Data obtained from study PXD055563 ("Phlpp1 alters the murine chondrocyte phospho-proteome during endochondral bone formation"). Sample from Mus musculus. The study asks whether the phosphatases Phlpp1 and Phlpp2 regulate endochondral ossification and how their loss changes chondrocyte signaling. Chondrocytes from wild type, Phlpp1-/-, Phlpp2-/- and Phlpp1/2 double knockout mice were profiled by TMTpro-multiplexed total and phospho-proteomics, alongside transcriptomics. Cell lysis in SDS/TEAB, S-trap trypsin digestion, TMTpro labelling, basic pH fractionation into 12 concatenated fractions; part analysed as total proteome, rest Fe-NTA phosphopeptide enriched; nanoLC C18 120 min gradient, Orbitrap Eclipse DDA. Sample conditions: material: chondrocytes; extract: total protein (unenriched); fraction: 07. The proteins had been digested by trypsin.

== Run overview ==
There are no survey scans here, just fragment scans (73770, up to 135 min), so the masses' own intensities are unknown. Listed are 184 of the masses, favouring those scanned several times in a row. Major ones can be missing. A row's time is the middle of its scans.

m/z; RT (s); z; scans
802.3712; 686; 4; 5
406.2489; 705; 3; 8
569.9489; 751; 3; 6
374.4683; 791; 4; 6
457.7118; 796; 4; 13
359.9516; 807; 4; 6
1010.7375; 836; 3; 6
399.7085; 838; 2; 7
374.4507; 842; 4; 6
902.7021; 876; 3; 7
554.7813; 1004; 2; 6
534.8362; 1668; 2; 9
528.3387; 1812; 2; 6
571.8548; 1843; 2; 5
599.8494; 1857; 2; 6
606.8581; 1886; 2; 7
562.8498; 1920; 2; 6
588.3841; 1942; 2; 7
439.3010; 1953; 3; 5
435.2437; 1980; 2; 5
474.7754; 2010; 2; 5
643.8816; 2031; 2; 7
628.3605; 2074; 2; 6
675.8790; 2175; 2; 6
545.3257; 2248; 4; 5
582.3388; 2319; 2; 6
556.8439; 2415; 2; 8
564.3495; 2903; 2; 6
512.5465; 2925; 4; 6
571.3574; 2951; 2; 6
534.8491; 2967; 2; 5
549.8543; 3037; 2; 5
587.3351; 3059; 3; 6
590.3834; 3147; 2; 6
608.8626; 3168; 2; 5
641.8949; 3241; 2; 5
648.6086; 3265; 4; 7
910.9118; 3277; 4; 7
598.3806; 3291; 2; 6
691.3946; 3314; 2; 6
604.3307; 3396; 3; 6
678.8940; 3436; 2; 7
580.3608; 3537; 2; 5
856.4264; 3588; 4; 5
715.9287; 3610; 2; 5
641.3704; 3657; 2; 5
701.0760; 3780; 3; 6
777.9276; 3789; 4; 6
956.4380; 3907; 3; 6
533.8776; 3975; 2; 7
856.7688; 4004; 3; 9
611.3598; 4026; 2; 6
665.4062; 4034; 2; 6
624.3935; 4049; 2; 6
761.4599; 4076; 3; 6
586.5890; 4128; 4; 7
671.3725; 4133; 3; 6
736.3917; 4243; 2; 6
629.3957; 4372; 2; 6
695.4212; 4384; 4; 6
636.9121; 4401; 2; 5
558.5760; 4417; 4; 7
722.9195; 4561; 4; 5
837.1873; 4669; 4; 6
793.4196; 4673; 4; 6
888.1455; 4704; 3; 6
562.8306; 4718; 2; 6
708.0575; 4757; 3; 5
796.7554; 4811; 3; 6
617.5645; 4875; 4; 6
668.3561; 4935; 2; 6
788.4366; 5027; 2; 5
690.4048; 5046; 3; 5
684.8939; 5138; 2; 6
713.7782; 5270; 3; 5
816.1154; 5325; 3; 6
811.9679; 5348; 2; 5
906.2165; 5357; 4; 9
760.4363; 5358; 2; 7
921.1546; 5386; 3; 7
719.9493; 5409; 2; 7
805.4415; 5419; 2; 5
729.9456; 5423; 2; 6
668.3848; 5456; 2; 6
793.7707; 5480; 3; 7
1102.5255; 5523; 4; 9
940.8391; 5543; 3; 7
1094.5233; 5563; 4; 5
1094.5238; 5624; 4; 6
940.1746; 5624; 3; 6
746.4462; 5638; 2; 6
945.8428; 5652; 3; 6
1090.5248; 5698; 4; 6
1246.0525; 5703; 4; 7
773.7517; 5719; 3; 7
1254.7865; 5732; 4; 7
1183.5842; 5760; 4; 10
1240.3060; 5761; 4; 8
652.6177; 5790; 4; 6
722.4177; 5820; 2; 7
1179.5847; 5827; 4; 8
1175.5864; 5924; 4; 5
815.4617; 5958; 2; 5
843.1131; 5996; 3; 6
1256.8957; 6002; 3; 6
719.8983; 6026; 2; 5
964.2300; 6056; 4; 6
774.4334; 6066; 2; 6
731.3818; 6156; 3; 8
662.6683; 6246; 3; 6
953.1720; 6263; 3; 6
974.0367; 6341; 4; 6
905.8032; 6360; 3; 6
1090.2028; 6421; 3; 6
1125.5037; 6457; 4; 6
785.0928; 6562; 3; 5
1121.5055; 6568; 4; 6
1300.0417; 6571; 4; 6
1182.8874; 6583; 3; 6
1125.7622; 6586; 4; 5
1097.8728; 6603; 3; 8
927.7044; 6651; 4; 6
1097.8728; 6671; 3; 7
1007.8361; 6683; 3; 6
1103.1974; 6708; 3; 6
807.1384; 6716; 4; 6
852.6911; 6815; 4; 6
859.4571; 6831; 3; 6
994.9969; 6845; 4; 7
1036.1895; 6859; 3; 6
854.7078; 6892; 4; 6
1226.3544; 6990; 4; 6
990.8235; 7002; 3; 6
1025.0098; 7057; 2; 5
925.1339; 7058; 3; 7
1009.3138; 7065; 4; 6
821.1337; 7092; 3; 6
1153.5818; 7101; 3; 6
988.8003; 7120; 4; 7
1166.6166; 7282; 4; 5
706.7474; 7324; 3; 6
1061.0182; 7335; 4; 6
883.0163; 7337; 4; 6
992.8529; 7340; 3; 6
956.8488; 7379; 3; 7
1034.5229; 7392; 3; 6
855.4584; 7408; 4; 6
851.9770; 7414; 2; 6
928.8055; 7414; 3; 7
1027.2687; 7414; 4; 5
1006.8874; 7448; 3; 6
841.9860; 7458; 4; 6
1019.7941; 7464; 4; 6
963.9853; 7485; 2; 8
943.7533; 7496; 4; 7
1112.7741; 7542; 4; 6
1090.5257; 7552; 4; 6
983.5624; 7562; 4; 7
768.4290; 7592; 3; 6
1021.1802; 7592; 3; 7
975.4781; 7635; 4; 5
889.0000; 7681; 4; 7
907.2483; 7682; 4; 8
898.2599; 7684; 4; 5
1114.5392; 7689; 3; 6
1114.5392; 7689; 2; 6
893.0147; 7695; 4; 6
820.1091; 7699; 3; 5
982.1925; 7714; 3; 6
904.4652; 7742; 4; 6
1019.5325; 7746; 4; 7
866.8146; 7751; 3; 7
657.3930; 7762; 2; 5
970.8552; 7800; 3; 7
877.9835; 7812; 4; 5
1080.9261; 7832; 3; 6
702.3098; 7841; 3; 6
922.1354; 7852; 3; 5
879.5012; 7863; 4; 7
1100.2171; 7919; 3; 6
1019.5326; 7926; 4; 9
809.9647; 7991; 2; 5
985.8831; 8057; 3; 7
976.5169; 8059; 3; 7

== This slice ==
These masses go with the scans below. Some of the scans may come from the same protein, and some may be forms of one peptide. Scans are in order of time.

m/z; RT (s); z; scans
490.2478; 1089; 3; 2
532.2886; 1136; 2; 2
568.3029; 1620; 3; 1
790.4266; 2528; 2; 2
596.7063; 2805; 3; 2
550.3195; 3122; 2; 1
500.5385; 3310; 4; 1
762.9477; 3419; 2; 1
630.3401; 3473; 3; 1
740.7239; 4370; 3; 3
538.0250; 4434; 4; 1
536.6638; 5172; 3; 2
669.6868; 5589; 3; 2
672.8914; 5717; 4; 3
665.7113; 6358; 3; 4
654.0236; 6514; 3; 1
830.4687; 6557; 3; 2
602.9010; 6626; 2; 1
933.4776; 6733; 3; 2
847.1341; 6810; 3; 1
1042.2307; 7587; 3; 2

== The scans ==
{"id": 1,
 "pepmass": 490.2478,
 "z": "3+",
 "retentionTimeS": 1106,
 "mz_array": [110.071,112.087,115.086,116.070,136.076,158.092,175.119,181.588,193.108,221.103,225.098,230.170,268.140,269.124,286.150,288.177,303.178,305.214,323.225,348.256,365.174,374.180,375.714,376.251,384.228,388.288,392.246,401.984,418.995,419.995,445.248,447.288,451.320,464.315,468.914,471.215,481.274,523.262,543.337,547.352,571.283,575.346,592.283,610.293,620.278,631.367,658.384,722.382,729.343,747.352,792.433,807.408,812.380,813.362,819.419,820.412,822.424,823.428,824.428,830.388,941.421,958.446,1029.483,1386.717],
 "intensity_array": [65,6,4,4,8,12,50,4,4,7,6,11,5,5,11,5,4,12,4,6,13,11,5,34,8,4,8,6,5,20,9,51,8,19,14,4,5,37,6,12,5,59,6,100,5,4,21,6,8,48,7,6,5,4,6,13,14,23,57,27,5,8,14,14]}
Peaks accounted for: [(175.119, "y1 +R"), (303.178, "y2 +Q"), (523.262, "y4 +GY"), (610.293, "y5 +S"), (747.352, "y6 +H"), (374.180, "y6++"), (376.251, "b1 +[TMTpro]-A"), (447.288, "b2 +A"), (575.346, "b3 +Q"), (722.382, "b4 +M[Oxidation]"), (158.092, "y1-NH3"), (286.150, "y2-NH3"), (592.283, "y5-H2O"), (729.343, "y6-H2O"), (365.174, "y6-H2O++"), (830.388, "y7-CH4SO"), (958.446, "y8-CH4SO"), (1029.483, "y9-CH4SO"), (658.384, "b4-CH4SO"), (348.256, "a1"), (547.352, "a3"), (468.914, "precursor-CH4SO+++"), (225.098, "internal-HS"), (110.071, "imm H"), (112.087, "imm R-NH3"), (136.076, "imm Y"), (305.214, "tag ion")]
Matches: {"[TMTpro]-AAQM[Oxidation]HSGYQR": "firm"}

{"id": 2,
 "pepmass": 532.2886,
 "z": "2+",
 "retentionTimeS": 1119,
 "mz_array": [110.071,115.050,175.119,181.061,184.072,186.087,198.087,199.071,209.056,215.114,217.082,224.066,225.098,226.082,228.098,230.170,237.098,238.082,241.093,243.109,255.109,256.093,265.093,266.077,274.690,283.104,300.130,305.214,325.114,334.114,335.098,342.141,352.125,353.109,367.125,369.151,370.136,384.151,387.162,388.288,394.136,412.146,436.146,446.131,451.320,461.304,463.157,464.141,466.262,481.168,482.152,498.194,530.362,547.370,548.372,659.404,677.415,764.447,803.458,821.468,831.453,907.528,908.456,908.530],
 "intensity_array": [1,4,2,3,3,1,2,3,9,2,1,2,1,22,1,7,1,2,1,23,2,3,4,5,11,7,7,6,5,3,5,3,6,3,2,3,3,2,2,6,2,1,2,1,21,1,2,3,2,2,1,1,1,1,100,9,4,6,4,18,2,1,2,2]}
Peaks accounted for: [(451.320, "y1 +K[TMTpro]"), (548.372, "y2 +P"), (677.415, "y3 +E"), (764.447, "y4 +S"), (821.468, "y5 +G"), (243.109, "b2 +NQ"), (300.130, "b3 +G"), (387.162, "b4 +S"), (530.362, "y2-H2O"), (659.404, "y3-H2O"), (803.458, "y5-H2O"), (466.262, "y6-H2O++"), (225.098, "b2-H2O"), (226.082, "b2-NH3"), (283.104, "b3-NH3"), (369.151, "b4-H2O"), (370.136, "b4-NH3"), (498.194, "b5-H2O"), (215.114, "a2"), (186.087, "internal-QG"), (199.071, "internal-SE-H2O"), (217.082, "internal-SE"), (305.214, "tag ion")]
Matches: {"NQGSEPK[TMTpro]": "firm"}

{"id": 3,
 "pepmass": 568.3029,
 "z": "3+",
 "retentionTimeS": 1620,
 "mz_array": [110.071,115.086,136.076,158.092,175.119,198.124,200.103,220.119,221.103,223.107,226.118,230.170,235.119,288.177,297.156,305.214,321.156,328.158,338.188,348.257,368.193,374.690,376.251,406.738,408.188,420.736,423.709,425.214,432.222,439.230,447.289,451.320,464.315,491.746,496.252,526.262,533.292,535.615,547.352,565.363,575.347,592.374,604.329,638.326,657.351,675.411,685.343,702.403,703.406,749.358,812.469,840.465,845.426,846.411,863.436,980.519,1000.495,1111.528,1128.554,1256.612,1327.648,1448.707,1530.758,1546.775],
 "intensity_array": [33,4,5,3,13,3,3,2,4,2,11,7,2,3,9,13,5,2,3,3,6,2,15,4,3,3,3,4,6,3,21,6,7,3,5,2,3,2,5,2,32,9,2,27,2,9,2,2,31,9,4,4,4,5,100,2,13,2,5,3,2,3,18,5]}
Peaks accounted for: [(175.119, "y1 +R"), (425.214, "y3 +SY"), (496.252, "y4 +A"), (638.326, "y6 +AA"), (863.436, "y8 +PQ"), (432.222, "y8++"), (1000.495, "y9 +H"), (1128.554, "y10 +Q"), (1256.612, "y11 +Q"), (1327.648, "y12 +A"), (376.251, "b1 +[TMTpro]-A"), (447.289, "b2 +A"), (575.347, "b3 +Q"), (703.406, "b4 +Q"), (840.465, "b5 +H"), (420.736, "b5++"), (533.292, "b7++ +PQ"), (604.329, "b9++ +AA"), (158.092, "y1-NH3"), (321.156, "y2-NH3"), (408.188, "y3-NH3"), (749.358, "y7-NH3"), (374.690, "y7-H2O++"), (845.426, "y8-H2O"), (846.411, "y8-NH3"), (423.709, "y8-NH3++"), (491.746, "y9-H2O++"), (1111.528, "y10-NH3"), (348.257, "a1"), (547.352, "a3"), (675.411, "a4"), (812.469, "a5"), (198.124, "internal-PQ-CO"), (200.103, "internal-AQ"), (226.118, "internal-PQ"), (235.119, "internal-HP"), (297.156, "internal-PQA"), (368.193, "internal-PQAA"), (439.230, "internal-PQAAA"), (526.262, "internal-PQAAAS"), (110.071, "imm H"), (136.076, "imm Y"), (305.214, "tag ion")]
Matches: {"[TMTpro]-AAQQHPQAAASYR": "firm"}

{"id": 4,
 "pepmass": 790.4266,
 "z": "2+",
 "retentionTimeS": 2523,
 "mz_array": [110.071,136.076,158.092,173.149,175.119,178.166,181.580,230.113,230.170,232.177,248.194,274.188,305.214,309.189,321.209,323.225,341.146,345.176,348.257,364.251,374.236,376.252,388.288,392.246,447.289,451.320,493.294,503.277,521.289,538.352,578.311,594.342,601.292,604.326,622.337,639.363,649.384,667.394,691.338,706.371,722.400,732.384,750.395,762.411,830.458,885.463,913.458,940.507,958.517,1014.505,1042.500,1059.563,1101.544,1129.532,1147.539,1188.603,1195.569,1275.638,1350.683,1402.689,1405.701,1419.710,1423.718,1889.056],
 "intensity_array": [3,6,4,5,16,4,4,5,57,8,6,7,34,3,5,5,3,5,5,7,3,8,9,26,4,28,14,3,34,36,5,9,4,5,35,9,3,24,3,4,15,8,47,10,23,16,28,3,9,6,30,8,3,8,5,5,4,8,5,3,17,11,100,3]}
Peaks accounted for: [(451.320, "y1 +K[TMTpro]"), (538.352, "y2 +S"), (830.458, "y4 +EY"), (958.517, "y5 +Q"), (1059.563, "y6 +T"), (1188.603, "y7 +E"), (392.246, "b1 +[TMTpro]-S"), (521.289, "b2 +E"), (622.337, "b3 +T"), (750.395, "b4 +Q"), (1042.500, "b6 +EY"), (1129.532, "b7 +S"), (940.507, "y5-H2O"), (503.277, "b2-H2O"), (604.326, "b3-H2O"), (732.384, "b4-H2O"), (364.251, "a1"), (493.294, "a2"), (594.342, "a3"), (722.400, "a4"), (1014.505, "a6"), (1101.544, "a7"), (230.113, "internal-TQ"), (136.076, "imm Y"), (305.214, "tag ion")]
Matches: {"[TMTpro]-SETQEYSK[TMTpro]": "tentative", "[TMTpro]-SETEQYSK[TMTpro]": "speculative"}
The order of two neighbouring residues is in doubt.

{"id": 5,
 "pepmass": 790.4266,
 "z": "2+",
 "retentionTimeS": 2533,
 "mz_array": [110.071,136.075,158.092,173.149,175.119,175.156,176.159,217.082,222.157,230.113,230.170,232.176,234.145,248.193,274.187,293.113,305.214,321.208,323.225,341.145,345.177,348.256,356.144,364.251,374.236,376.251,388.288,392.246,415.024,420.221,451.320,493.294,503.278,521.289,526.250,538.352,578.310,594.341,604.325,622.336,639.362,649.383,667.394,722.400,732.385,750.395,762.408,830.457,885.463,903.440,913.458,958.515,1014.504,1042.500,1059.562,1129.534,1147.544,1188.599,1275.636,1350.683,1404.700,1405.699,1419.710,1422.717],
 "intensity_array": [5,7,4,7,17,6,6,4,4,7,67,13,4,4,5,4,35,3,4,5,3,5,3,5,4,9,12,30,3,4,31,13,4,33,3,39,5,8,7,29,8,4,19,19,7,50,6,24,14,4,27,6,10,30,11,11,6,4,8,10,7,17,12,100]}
Peaks accounted for: [(451.320, "y1 +K[TMTpro]"), (538.352, "y2 +S"), (830.457, "y4 +EY"), (958.515, "y5 +Q"), (1059.562, "y6 +T"), (1188.599, "y7 +E"), (392.246, "b1 +[TMTpro]-S"), (521.289, "b2 +E"), (622.336, "b3 +T"), (750.395, "b4 +Q"), (1042.500, "b6 +EY"), (1129.534, "b7 +S"), (503.278, "b2-H2O"), (604.325, "b3-H2O"), (732.385, "b4-H2O"), (364.251, "a1"), (493.294, "a2"), (594.341, "a3"), (722.400, "a4"), (1014.504, "a6"), (136.075, "imm Y"), (305.214, "tag ion")]
Matches: {"[TMTpro]-SETQEYSK[TMTpro]": "fair", "[TMTpro]-SETEQYSK[TMTpro]": "speculative"}
The order of two neighbouring residues is in doubt.

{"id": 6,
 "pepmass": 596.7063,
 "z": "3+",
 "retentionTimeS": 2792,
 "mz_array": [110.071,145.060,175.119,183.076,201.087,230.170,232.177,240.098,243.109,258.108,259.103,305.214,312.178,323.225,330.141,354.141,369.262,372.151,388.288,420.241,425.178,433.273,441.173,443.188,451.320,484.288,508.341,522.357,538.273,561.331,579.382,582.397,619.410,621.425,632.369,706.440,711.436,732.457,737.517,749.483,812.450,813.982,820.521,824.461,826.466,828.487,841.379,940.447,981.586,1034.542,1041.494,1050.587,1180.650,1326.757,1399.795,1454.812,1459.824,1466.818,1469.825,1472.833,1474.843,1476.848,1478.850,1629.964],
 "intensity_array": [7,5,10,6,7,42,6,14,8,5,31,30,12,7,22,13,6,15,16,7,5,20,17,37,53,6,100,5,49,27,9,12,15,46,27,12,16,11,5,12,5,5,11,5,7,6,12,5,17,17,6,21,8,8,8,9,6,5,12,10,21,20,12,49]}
Peaks accounted for: [(451.320, "y1 +K[TMTpro]"), (522.357, "y2 +A"), (619.410, "y3 +P"), (706.440, "y4 +S"), (737.517, "b1 +[TMTpro]-K[TMTpro]"), (369.262, "b1++"), (981.586, "b3 +ED"), (305.214, "tag ion")]
Matches: {"[TMTpro]-K[TMTpro]EDVSPAK[TMTpro] isolated at M+2": "fair"}

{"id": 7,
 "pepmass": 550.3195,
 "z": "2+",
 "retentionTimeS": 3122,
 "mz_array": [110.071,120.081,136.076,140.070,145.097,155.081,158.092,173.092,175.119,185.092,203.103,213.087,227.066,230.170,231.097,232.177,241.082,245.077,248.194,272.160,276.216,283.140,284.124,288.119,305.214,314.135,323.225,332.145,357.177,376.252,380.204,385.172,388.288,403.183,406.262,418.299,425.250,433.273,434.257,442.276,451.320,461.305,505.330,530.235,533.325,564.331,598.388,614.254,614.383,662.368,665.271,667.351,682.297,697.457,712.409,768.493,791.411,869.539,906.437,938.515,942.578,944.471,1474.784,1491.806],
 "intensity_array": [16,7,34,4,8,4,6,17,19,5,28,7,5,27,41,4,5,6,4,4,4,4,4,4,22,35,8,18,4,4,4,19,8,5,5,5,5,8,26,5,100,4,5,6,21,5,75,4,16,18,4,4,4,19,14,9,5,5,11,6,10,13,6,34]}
Peaks accounted for: [(451.320, "y1 +K[TMTpro]"), (598.388, "y2 +F"), (697.457, "y3 +V"), (768.493, "y4 +A"), (869.539, "y5 +T"), (231.097, "b2 +TE"), (332.145, "b3 +T"), (403.183, "b4 +A"), (213.087, "b2-H2O"), (314.135, "b3-H2O"), (385.172, "b4-H2O"), (203.103, "a2"), (145.097, "internal-TA-CO"), (155.081, "internal-TA-H2O"), (173.092, "internal-TA"), (272.160, "internal-TAV"), (120.081, "imm F"), (305.214, "tag ion")]
Matches: {"TETAVFK[TMTpro]": "firm"}

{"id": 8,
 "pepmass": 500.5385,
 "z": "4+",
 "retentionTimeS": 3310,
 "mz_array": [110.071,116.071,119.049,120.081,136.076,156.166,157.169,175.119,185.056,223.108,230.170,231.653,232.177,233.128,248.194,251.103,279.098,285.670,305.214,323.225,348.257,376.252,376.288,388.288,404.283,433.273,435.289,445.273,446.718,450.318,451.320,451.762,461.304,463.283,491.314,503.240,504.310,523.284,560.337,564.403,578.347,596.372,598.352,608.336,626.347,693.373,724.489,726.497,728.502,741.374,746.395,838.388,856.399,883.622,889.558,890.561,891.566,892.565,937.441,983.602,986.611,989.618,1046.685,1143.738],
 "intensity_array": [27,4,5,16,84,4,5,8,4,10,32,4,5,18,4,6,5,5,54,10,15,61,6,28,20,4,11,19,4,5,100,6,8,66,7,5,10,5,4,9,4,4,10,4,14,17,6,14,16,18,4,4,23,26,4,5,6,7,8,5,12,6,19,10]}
Peaks accounted for: [(451.320, "y1 +K[TMTpro]"), (883.622, "y2 +K[TMTpro]"), (1046.685, "y3 +Y"), (1143.738, "y4 +P"), (376.252, "b1 +[TMTpro]-A"), (463.283, "b2 +S"), (626.347, "b3 +Y"), (741.374, "b4 +D"), (856.399, "b5 +D"), (445.273, "b2-H2O"), (608.336, "b3-H2O"), (838.388, "b5-H2O"), (348.257, "a1"), (435.289, "a2"), (598.352, "a3"), (223.108, "internal-SY-CO"), (251.103, "internal-SY"), (279.098, "internal-YD"), (596.372, "internal-YK[TMTpro]"), (136.076, "imm Y"), (305.214, "tag ion")]
Matches: {"[TMTpro]-ASYDDPYK[TMTpro]K[TMTpro]": "firm"}

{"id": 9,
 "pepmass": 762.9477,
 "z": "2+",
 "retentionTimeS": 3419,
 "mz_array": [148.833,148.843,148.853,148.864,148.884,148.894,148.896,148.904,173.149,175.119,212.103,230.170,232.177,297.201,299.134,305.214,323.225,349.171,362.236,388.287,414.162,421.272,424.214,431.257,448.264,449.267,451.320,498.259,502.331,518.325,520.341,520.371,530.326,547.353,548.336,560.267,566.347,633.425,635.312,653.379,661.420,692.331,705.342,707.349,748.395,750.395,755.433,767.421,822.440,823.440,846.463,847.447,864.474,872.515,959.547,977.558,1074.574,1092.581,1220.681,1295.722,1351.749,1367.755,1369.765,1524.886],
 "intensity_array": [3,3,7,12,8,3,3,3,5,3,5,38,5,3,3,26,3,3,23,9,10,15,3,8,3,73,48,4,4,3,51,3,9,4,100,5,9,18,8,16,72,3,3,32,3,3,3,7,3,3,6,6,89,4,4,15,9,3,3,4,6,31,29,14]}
Peaks accounted for: [(451.320, "y1 +K[TMTpro]"), (566.347, "y2 +D"), (653.379, "y3 +S"), (767.421, "y4 +N"), (864.474, "y5 +P"), (977.558, "y6 +L"), (362.236, "b1 +[TMTpro]-G"), (449.267, "b2 +S"), (548.336, "b3 +V"), (661.420, "b4 +L"), (872.515, "b6 +PN"), (959.547, "b7 +S"), (1074.574, "b8 +D"), (750.395, "y4-NH3"), (846.463, "y5-H2O"), (847.447, "y5-NH3"), (431.257, "b2-H2O"), (530.326, "b3-H2O"), (421.272, "a2"), (520.341, "a3"), (633.425, "a4"), (1524.886, "precursor"), (212.103, "internal-PN"), (299.134, "internal-PNS"), (414.162, "internal-PNSD"), (305.214, "tag ion")]
Matches: {"[TMTpro]-GSVLPNSDK[TMTpro]": "firm"}

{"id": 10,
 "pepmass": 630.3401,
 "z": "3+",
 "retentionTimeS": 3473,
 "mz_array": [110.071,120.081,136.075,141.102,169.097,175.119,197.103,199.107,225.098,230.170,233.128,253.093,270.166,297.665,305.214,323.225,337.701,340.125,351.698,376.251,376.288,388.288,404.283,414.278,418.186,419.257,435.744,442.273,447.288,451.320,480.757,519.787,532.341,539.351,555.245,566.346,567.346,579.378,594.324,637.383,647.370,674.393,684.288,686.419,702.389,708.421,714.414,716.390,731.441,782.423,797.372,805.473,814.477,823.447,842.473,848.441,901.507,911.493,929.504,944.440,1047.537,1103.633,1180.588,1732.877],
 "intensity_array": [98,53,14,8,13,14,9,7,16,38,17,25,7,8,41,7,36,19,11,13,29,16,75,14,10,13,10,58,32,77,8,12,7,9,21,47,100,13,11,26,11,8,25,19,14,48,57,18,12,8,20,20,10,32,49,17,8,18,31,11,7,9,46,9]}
Peaks accounted for: [(451.320, "y1 +K[TMTpro]"), (566.346, "y2 +D"), (637.383, "y3 +A"), (708.421, "y4 +A"), (823.447, "y5 +D"), (480.757, "y6++ +H"), (1047.537, "y7 +S"), (404.283, "b1 +[TMTpro]-V"), (567.346, "b2 +Y"), (714.414, "b3 +F"), (842.473, "b4 +Q"), (929.504, "b5 +S"), (911.493, "b5-H2O"), (376.288, "a1"), (539.351, "a2"), (686.419, "a3"), (814.477, "a4"), (901.507, "a5"), (197.103, "internal-SH-CO"), (225.098, "internal-SH"), (253.093, "internal-HD"), (340.125, "internal-SHD"), (110.071, "imm H"), (120.081, "imm F"), (136.075, "imm Y"), (305.214, "tag ion")]
Matches: {"[TMTpro]-VYFQSHDAADK[TMTpro]": "firm"}

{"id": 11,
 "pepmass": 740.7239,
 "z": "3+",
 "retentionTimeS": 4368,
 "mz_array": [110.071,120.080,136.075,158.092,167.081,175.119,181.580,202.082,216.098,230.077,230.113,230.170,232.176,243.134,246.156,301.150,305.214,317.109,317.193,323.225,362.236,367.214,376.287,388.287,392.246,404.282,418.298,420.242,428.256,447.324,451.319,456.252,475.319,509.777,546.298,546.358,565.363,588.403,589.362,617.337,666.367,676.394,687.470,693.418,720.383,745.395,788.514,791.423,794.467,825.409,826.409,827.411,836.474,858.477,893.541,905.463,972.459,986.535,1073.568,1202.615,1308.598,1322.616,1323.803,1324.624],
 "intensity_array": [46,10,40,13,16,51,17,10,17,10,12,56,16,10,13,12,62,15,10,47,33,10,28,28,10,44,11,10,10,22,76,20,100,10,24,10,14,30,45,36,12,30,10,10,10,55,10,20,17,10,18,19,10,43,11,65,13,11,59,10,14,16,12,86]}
Peaks accounted for: [(175.119, "y1 +R"), (246.156, "y2 +A"), (317.193, "y3 +A"), (546.298, "y5 +TQ"), (617.337, "y6 +A"), (745.395, "y7 +Q"), (858.477, "y8 +L"), (986.535, "y9 +Q"), (1073.568, "y10 +S"), (1202.615, "y11 +E"), (362.236, "b1 +[TMTpro]-G"), (475.319, "b2 +I"), (589.362, "b3 +N"), (676.394, "b4 +S"), (791.423, "b5 +N[Deamidated]"), (905.463, "b6 +N"), (158.092, "y1-NH3"), (447.324, "a2"), (301.150, "internal-QAT"), (317.109, "internal-NSN[Deamidated]"), (305.214, "tag ion")]
Matches: {"[TMTpro]-GINSN[Deamidated]NLESQLQATQAAR": "good", "[TMTpro]-GINSNN[Deamidated]LESQLQATQAAR": "speculative"}
The fragments leave the site open.

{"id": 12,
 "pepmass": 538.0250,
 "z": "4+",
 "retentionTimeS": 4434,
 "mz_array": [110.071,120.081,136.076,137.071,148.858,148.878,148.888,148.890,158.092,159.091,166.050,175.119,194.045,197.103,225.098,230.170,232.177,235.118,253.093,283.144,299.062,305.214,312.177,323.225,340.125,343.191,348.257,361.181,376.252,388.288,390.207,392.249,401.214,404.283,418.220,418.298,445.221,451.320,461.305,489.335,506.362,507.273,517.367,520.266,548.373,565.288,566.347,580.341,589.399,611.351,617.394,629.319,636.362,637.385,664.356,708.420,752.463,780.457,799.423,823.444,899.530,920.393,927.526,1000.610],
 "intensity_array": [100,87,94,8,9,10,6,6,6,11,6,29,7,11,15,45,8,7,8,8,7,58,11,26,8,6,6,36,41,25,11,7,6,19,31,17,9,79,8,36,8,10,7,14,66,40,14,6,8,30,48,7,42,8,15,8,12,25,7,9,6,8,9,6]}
Compared with scan 10, this peptide measures about 260.07 Da heavier. Recurring here: that scan's y1, y2, y3, y4 and y5. Moved by the same mass: scan 10's b1 to 664.356 (b6 here).
Peaks accounted for: [(451.320, "y1 +K[TMTpro]"), (566.347, "y2 +D"), (637.385, "y3 +A"), (708.420, "y4 +A"), (823.444, "y5 +D"), (418.220, "b4"), (565.288, "b5 +F"), (283.144, "b5++"), (664.356, "b6 +V"), (197.103, "b2-NH3"), (343.191, "b3-H2O"), (636.362, "a6"), (340.125, "internal-SHD"), (110.071, "imm H"), (120.081, "imm F"), (136.076, "imm Y"), (305.214, "tag ion")]
Matches: {"RGFGFVYFQSHDAADK[TMTpro]": "firm"}

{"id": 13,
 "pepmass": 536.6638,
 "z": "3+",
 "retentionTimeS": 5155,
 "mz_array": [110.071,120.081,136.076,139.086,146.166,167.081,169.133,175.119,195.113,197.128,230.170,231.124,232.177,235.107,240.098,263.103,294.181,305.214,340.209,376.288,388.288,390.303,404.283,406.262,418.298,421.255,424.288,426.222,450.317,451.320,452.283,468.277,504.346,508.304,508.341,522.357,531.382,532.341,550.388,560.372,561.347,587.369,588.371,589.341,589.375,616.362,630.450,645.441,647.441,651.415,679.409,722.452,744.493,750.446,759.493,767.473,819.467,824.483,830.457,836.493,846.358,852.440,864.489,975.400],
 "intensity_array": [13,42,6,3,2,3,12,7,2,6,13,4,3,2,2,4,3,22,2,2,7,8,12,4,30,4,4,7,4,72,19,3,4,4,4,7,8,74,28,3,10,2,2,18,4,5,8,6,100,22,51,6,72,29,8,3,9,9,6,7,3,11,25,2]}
Peaks accounted for: [(451.320, "y1 +K[TMTpro]"), (550.388, "y2 +V"), (647.441, "y3 +P"), (744.493, "y4 +P"), (418.298, "b1 +[TMTpro]-L"), (532.341, "b2 +N"), (679.409, "b3 +F"), (750.446, "b4 +A"), (864.489, "b5 +N"), (421.255, "y5-NH3++"), (390.303, "a1"), (504.346, "a2"), (651.415, "a3"), (722.452, "a4"), (836.493, "a5"), (169.133, "internal-PV-CO"), (195.113, "internal-PP"), (197.128, "internal-PV"), (294.181, "internal-PPV"), (120.081, "imm F"), (305.214, "tag ion")]
Matches: {"[TMTpro]-LNFANPPVK[TMTpro]": "firm"}

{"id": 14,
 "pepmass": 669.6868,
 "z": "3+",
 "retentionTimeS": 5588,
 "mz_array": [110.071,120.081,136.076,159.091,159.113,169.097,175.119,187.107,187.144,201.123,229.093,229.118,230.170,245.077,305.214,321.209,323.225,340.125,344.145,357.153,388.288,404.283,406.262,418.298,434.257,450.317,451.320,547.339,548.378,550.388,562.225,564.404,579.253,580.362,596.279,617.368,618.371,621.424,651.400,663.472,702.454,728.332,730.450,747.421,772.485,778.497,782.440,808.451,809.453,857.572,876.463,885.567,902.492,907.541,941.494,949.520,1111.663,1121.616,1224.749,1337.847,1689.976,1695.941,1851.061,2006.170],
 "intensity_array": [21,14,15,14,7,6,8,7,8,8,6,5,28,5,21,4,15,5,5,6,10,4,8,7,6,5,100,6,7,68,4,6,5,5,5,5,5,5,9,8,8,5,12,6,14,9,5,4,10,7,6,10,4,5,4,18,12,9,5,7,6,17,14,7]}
Peaks accounted for: [(451.320, "y1 +K[TMTpro]"), (550.388, "y2 +V"), (663.472, "y3 +I"), (778.497, "y4 +D"), (907.541, "y5 +E"), (229.093, "b2 +NN"), (357.153, "b3 +Q"), (728.332, "b7"), (340.125, "b3-NH3"), (596.279, "b6-H2O"), (344.145, "internal-VED"), (159.091, "imm W"), (305.214, "tag ion")]
Matches: {"NNQGTVNWSVEDIVK[TMTpro]": "firm"}

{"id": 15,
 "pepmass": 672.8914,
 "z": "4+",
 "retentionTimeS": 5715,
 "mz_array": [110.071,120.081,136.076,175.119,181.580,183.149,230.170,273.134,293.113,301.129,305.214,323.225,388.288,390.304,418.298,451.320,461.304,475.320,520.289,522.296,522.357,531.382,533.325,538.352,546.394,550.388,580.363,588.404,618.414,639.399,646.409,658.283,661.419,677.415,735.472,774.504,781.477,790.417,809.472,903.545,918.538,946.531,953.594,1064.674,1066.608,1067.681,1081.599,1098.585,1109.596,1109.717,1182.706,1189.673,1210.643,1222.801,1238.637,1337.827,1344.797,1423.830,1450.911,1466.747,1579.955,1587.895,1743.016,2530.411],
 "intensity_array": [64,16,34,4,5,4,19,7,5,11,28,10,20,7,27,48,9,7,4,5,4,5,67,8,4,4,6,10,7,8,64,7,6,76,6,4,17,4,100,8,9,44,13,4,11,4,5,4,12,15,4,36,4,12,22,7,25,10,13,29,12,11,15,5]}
Peaks accounted for: [(451.320, "y1 +K[TMTpro]"), (580.363, "y2 +E"), (677.415, "y3 +P"), (1109.717, "y4 +K[TMTpro]"), (1222.801, "y5 +I"), (1337.827, "y6 +D"), (1450.911, "y7 +L"), (1579.955, "y8 +E"), (1743.016, "y9 +Y"), (418.298, "b1 +[TMTpro]-I"), (533.325, "b2 +D"), (646.409, "b3 +I"), (809.472, "b4 +Y"), (946.531, "b5 +H"), (1109.596, "b6 +Y"), (1238.637, "b7 +E"), (1466.747, "b9 +LD"), (790.417, "b10++ +I"), (781.477, "y8-H2O++"), (390.304, "a1"), (618.414, "a3"), (918.538, "a5"), (1081.599, "a6"), (1210.643, "a7"), (273.134, "internal-YH-CO"), (293.113, "internal-YE"), (301.129, "internal-YH"), (546.394, "internal-IK[TMTpro]"), (661.419, "internal-DIK[TMTpro]"), (774.504, "internal-LDIK[TMTpro]"), (110.071, "imm H"), (136.076, "imm Y"), (305.214, "tag ion")]
Matches: {"[TMTpro]-IDIYHYELDIK[TMTpro]PEK[TMTpro]": "firm"}

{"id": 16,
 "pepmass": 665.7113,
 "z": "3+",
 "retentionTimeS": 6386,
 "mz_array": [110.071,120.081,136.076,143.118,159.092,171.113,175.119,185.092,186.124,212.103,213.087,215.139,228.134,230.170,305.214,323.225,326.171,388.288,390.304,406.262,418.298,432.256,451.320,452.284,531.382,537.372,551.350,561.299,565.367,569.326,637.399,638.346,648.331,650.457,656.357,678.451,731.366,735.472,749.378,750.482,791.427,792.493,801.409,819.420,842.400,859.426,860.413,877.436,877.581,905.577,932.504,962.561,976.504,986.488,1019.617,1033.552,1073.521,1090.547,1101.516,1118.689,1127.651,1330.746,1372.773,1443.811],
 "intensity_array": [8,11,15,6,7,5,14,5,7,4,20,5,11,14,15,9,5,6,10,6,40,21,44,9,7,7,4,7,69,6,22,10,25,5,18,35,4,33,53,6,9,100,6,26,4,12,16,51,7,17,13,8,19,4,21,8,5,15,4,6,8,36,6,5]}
Peaks accounted for: [(175.119, "y1 +R"), (432.256, "y4 +SGL"), (561.299, "y5 +E"), (648.331, "y6 +S"), (749.378, "y7 +T"), (877.436, "y8 +Q"), (976.504, "y9 +V"), (1090.547, "y10 +N"), (418.298, "b1 +[TMTpro]-L"), (565.367, "b2 +F"), (678.451, "b3 +I"), (735.472, "b4 +G"), (792.493, "b5 +G"), (905.577, "b6 +L"), (1019.617, "b7 +N"), (1118.689, "b8 +V"), (731.366, "y7-H2O"), (859.426, "y8-H2O"), (860.413, "y8-NH3"), (1073.521, "y10-NH3"), (390.304, "a1"), (537.372, "a2"), (650.457, "a3"), (877.581, "a6"), (143.118, "internal-IG-CO"), (171.113, "internal-IG"), (228.134, "internal-LN"), (120.081, "imm F"), (305.214, "tag ion")]
Matches: {"[TMTpro]-LFIGGLNVQTSESGLR": "firm"}

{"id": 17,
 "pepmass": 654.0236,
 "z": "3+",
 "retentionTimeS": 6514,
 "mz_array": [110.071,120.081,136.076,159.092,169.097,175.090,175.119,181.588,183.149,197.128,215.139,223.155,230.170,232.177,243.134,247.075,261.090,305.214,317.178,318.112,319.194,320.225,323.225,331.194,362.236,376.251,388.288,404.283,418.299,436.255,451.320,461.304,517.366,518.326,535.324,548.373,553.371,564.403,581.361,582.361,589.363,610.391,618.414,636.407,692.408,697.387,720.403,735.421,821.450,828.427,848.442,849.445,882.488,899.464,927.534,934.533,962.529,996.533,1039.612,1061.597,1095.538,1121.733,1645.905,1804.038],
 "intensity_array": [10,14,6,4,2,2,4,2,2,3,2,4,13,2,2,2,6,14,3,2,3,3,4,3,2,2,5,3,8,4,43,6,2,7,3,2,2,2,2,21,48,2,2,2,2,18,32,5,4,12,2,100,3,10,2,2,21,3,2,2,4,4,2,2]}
Peaks accounted for: [(451.320, "y1 +K[TMTpro]"), (582.361, "y2 +M"), (697.387, "y3 +D"), (828.427, "y4 +M"), (899.464, "y5 +A"), (362.236, "b1 +[TMTpro]-G"), (461.304, "b2 +V"), (518.326, "b3 +G"), (589.363, "b4 +A"), (720.403, "b5 +M"), (849.445, "b6 +E"), (962.529, "b7 +I"), (1061.597, "b8 +V"), (692.408, "a5"), (821.450, "a6"), (934.533, "a7"), (215.139, "internal-EI-CO"), (243.134, "internal-EI"), (247.075, "internal-MD"), (261.090, "internal-ME"), (318.112, "internal-AMD"), (305.214, "tag ion")]
Matches: {"[TMTpro]-GVGAMEIVAMDMK[TMTpro]": "firm"}

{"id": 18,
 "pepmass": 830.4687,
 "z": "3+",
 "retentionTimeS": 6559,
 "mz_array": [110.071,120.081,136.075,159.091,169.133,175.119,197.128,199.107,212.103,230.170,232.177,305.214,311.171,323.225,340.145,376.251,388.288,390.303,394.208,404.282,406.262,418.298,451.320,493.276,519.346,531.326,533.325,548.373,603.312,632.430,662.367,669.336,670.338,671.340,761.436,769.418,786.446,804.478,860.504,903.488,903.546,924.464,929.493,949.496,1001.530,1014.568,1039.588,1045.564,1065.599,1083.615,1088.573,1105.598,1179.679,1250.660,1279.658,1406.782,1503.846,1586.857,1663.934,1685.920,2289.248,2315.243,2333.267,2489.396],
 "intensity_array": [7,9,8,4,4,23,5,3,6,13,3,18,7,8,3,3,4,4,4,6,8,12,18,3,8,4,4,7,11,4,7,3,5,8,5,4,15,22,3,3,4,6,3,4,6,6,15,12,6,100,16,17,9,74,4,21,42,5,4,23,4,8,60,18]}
Peaks accounted for: [(175.119, "y1 +R"), (786.446, "y7"), (1083.615, "y10 +PTV"), (1586.857, "y15"), (1685.920, "y16 +V"), (929.493, "y18++ +GD"), (406.262, "b1 +[TMTpro]-T"), (519.346, "b2 +L"), (632.430, "b3 +L"), (804.478, "b5 +GD"), (903.546, "b6 +V"), (1406.782, "b11"), (1503.846, "b12 +P"), (769.418, "y7-NH3"), (1065.599, "y10-H2O"), (2489.396, "precursor"), (311.171, "internal-VPN"), (305.214, "tag ion")]
Matches: {"[TMTpro]-TLLGDVPVVADPTVPNVTVTR, carrying a sodium ion in place of a proton (+21.982 Da) at an undetermined site": "tentative"}

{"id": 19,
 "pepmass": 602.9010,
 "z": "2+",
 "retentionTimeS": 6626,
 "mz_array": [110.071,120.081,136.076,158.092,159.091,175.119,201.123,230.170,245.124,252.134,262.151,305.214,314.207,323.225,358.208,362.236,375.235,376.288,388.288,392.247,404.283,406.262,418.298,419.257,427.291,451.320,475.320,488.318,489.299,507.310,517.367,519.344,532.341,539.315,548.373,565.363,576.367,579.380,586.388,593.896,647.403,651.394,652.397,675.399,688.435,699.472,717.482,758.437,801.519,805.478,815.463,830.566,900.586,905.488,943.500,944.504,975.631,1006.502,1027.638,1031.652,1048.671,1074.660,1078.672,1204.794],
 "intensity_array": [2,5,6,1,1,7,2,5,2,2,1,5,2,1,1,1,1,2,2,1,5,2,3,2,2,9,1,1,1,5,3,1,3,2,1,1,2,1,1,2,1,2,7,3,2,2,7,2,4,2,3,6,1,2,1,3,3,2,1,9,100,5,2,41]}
Peaks accounted for: [(175.119, "y1 +R"), (262.151, "y2 +S"), (375.235, "y3 +I"), (488.318, "y4 +L"), (688.435, "y6 +SI"), (801.519, "y7 +L"), (404.283, "b1 +[TMTpro]-V"), (517.367, "b2 +L"), (717.482, "b4 +SI"), (830.566, "b5 +L"), (158.092, "y1-NH3"), (245.124, "y2-NH3"), (358.208, "y3-NH3"), (586.388, "b3-H2O"), (699.472, "b4-H2O"), (376.288, "a1"), (593.896, "precursor-H2O++"), (1204.794, "precursor"), (305.214, "tag ion")]
Matches: {"[TMTpro]-VLSILISR": "firm"}

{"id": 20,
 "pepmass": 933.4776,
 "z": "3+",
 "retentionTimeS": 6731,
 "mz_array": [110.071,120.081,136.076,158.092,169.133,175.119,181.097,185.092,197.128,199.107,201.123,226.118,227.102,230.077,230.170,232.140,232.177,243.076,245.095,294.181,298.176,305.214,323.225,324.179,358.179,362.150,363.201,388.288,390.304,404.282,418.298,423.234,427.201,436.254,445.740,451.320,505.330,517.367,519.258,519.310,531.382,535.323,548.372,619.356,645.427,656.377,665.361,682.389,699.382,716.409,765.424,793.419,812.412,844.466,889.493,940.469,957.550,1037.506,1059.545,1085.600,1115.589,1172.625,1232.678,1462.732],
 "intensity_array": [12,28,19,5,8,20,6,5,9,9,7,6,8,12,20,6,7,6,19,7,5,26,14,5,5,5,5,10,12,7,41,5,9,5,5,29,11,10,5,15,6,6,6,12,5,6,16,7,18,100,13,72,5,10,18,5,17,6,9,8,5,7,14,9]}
Peaks accounted for: [(175.119, "y1 +R"), (423.234, "y3 +TF"), (619.356, "y5 +PV"), (716.409, "y6 +P"), (844.466, "y7 +Q"), (957.550, "y8 +L"), (1085.600, "y9 +Q"), (1232.678, "y10 +F"), (1462.732, "y12 +DD"), (418.298, "b1 +[TMTpro]-L"), (505.330, "b2 +S"), (665.361, "b3 +C[Carbamidomethyl]"), (793.419, "b4 +Q"), (1037.506, "b6 +PM[Oxidation]"), (158.092, "y1-NH3"), (699.382, "y6-NH3"), (390.304, "a1"), (765.424, "a4"), (169.133, "internal-PV-CO"), (197.128, "internal-PV"), (201.123, "internal-LS"), (226.118, "internal-QP"), (245.095, "internal-PM[Oxidation]"), (294.181, "internal-PPV"), (298.176, "internal-PVT"), (358.179, "internal-PM[Oxidation]L"), (436.254, "internal-LQPP"), (120.081, "imm F"), (305.214, "tag ion")]
Matches: {"[TMTpro]-LSC[Carbamidomethyl]QPM[Oxidation]LSVDDFQLQPPVTFR": "firm"}

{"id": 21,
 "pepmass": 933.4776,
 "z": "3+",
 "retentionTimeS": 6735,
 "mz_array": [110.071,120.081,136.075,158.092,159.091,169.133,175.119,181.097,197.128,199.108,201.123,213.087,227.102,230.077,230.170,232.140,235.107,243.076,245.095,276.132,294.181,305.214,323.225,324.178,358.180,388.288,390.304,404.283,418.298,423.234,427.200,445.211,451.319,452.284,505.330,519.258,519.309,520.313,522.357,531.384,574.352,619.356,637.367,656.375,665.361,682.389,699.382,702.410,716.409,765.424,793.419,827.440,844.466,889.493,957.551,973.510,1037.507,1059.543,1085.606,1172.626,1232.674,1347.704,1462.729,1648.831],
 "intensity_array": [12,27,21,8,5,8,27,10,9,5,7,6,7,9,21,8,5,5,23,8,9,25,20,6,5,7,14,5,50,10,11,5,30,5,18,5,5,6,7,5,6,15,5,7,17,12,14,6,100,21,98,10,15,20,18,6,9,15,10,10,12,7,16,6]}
The same precursor as scan 20 and at about the same time. Shared peaks include that scan's y3, y5, y6, y7, y8, y9, y10 and y12.
Peaks accounted for: [(175.119, "y1 +R"), (423.234, "y3 +TF"), (619.356, "y5 +PV"), (716.409, "y6 +P"), (844.466, "y7 +Q"), (957.551, "y8 +L"), (1085.606, "y9 +Q"), (1232.674, "y10 +F"), (1347.704, "y11 +D"), (1462.729, "y12 +D"), (1648.831, "y14 +SV"), (418.298, "b1 +[TMTpro]-L"), (505.330, "b2 +S"), (665.361, "b3 +C[Carbamidomethyl]"), (793.419, "b4 +Q"), (1037.507, "b6 +PM[Oxidation]"), (158.092, "y1-NH3"), (699.382, "y6-NH3"), (827.440, "y7-NH3"), (973.510, "b6-CH4SO"), (390.304, "a1"), (637.367, "a3"), (765.424, "a4"), (169.133, "internal-PV-CO"), (197.128, "internal-PV"), (201.123, "internal-LS"), (245.095, "internal-PM[Oxidation]"), (276.132, "internal-FQ"), (294.181, "internal-PPV"), (358.180, "internal-PM[Oxidation]L"), (445.211, "internal-PM[Oxidation]LS"), (120.081, "imm F"), (305.214, "tag ion")]
Matches: {"[TMTpro]-LSC[Carbamidomethyl]QPM[Oxidation]LSVDDFQLQPPVTFR": "firm"}

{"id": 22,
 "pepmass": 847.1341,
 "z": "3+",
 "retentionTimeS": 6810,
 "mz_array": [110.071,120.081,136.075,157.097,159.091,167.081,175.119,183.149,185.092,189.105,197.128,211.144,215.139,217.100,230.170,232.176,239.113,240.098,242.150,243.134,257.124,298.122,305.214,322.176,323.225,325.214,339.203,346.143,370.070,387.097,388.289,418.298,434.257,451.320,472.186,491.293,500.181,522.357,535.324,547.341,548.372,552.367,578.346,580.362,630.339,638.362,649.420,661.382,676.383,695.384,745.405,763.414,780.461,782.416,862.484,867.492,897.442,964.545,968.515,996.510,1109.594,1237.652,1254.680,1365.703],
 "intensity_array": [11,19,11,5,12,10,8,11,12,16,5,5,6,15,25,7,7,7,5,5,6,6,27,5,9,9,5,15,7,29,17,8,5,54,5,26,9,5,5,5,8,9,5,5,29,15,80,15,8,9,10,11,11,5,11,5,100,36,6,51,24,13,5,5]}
Peaks accounted for: [(451.320, "y1 +K[TMTpro]"), (552.367, "y2 +T"), (649.420, "y3 +P"), (325.214, "y3++"), (780.461, "y4 +M"), (867.492, "y5 +S"), (964.545, "y6 +P"), (491.293, "b1 +[TMTpro]-W"), (638.362, "b2 +F"), (695.384, "b3 +G"), (782.416, "b4 +S"), (897.442, "b5 +D"), (996.510, "b6 +V"), (1109.594, "b7 +L"), (1237.652, "b8 +Q"), (1365.703, "b9 +Q"), (968.515, "a6"), (157.097, "internal-PS-CO"), (167.081, "internal-PS-H2O"), (183.149, "internal-PL-CO"), (185.092, "internal-PS"), (211.144, "internal-PL"), (242.150, "internal-LQ"), (257.124, "internal-QQ"), (339.203, "internal-QPL"), (120.081, "imm F"), (159.091, "imm W"), (305.214, "tag ion")]
Matches: {"[TMTpro]-WFGSDVLQQPLPSMPTK[TMTpro]": "firm"}
Likely also present: [TMTpro]-ELESVVGC[Carbamidomethyl]WTVDDDPLMNR/3 at m/z 847.08, with y1 175.119, b2 547.341, y5 630.339, b3 676.383, b4 763.414, b5 862.484

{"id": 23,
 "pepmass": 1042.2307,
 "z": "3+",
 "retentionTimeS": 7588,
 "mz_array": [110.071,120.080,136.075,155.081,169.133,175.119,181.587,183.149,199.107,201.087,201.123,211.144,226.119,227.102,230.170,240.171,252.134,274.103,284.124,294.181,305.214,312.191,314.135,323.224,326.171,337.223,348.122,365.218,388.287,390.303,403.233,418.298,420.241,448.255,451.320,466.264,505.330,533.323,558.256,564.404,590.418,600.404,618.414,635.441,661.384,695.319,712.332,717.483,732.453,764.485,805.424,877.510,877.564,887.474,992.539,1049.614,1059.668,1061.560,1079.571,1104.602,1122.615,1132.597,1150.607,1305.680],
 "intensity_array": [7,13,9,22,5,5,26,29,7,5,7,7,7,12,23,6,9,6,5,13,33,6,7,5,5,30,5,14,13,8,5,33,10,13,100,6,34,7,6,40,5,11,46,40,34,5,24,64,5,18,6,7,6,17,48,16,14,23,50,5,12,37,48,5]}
Peaks accounted for: [(451.320, "y1 +K[TMTpro]"), (564.404, "y2 +L"), (635.441, "y3 +A"), (764.485, "y4 +E"), (877.564, "y5 +L"), (1049.614, "y7 +GD"), (418.298, "b1 +[TMTpro]-L"), (505.330, "b2 +S"), (618.414, "b3 +L"), (717.483, "b4 +V"), (877.510, "b5 +C[Carbamidomethyl]"), (992.539, "b6 +D"), (1079.571, "b7 +S"), (1150.607, "b8 +A"), (600.404, "b3-H2O"), (1061.560, "b7-H2O"), (1132.597, "b8-H2O"), (390.303, "a1"), (590.418, "a3"), (1122.615, "a8"), (155.081, "internal-PG"), (183.149, "internal-PI-CO"), (201.087, "internal-EA"), (201.123, "internal-SL"), (211.144, "internal-PI"), (226.119, "internal-APG"), (252.134, "internal-PGP"), (274.103, "internal-DSA"), (294.181, "internal-PIT-H2O"), (312.191, "internal-PIT"), (348.122, "internal-TMD"), (365.218, "internal-PGPI"), (466.264, "internal-PGPIT"), (558.256, "internal-PITMD"), (305.214, "tag ion")]
Matches: {"[TMTpro]-LSLVC[Carbamidomethyl]DSAPGPITMDLTGDLEALK[TMTpro]": "firm"}

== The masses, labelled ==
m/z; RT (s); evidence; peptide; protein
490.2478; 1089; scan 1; [TMTpro]-AAQM[Oxidation]HSGYQR; Rbm14
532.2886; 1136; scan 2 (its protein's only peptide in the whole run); NQGSEPK[TMTpro]; Itga6 (rests on one peptide)
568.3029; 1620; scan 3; [TMTpro]-AAQQHPQAAASYR; Rbm14
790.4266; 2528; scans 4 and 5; [TMTpro]-SETQEYSK[TMTpro] (uncertain); -
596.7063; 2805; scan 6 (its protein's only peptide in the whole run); [TMTpro]-K[TMTpro]EDVSPAK[TMTpro] isolated at M+2 (uncertain); Os9, if the peptide is right (rests on one peptide)
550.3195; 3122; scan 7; TETAVFK[TMTpro]; Ppp6r3
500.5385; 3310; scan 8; [TMTpro]-ASYDDPYK[TMTpro]K[TMTpro]; Rbm14
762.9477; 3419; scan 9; [TMTpro]-GSVLPNSDK[TMTpro]; Scp2
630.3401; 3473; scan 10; [TMTpro]-VYFQSHDAADK[TMTpro]; Hnrnpa0
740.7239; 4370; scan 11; [TMTpro]-GINSN[Deamidated]NLESQLQATQAAR (site uncertain); Kpna2
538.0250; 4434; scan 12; RGFGFVYFQSHDAADK[TMTpro]; Hnrnpa0
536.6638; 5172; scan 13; [TMTpro]-LNFANPPVK[TMTpro]; Map2k4
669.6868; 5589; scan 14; NNQGTVNWSVEDIVK[TMTpro]; Kpna2
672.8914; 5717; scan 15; [TMTpro]-IDIYHYELDIK[TMTpro]PEK[TMTpro]; Ago2
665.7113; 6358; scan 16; [TMTpro]-LFIGGLNVQTSESGLR; Hnrnpa0
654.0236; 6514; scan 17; [TMTpro]-GVGAMEIVAMDMK[TMTpro]; Sbno1 (or a close relative)
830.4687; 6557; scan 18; [TMTpro]-TLLGDVPVVADPTVPNVTVTR + a sodium ion in place of a proton (+21.982 Da) (site open) (only a guess); Arhgdib, if the peptide is right
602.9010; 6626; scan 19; [TMTpro]-VLSILISR; Ppp6r3
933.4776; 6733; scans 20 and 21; [TMTpro]-LSC[Carbamidomethyl]QPM[Oxidation]LSVDDFQLQPPVTFR; Npm3
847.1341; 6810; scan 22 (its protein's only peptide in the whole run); [TMTpro]-WFGSDVLQQPLPSMPTK[TMTpro]; Eif4enif1 (rests on one peptide)
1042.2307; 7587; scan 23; [TMTpro]-LSLVC[Carbamidomethyl]DSAPGPITMDLTGDLEALK[TMTpro]; Arhgdib

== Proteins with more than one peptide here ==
- Scans 1, 3 and 8: 3 peptides of RNA-binding protein 14 (Rbm14, Q8C2Q3). These scans cover residues 529-541, 586-594 and 658-667 of its 669 residues.
- Scans 7 and 19: 2 peptides of Serine/threonine-protein phosphatase 6 regulatory subunit 3 (Ppp6r3, Q922D4). These scans cover residues 127-134 and 781-787 of its 844 residues.
- Scans 10, 12 and 16: 3 peptides of Heterogeneous nuclear ribonucleoprotein A0 (Hnrnpa0, Q9CX86). These scans cover residues 9-24 and 139-154 of its 305 residues.
- Scans 11 and 14: 2 peptides of Importin subunit alpha-1 (Kpna2, P52293). These scans cover residues 69-101 of its 529 residues.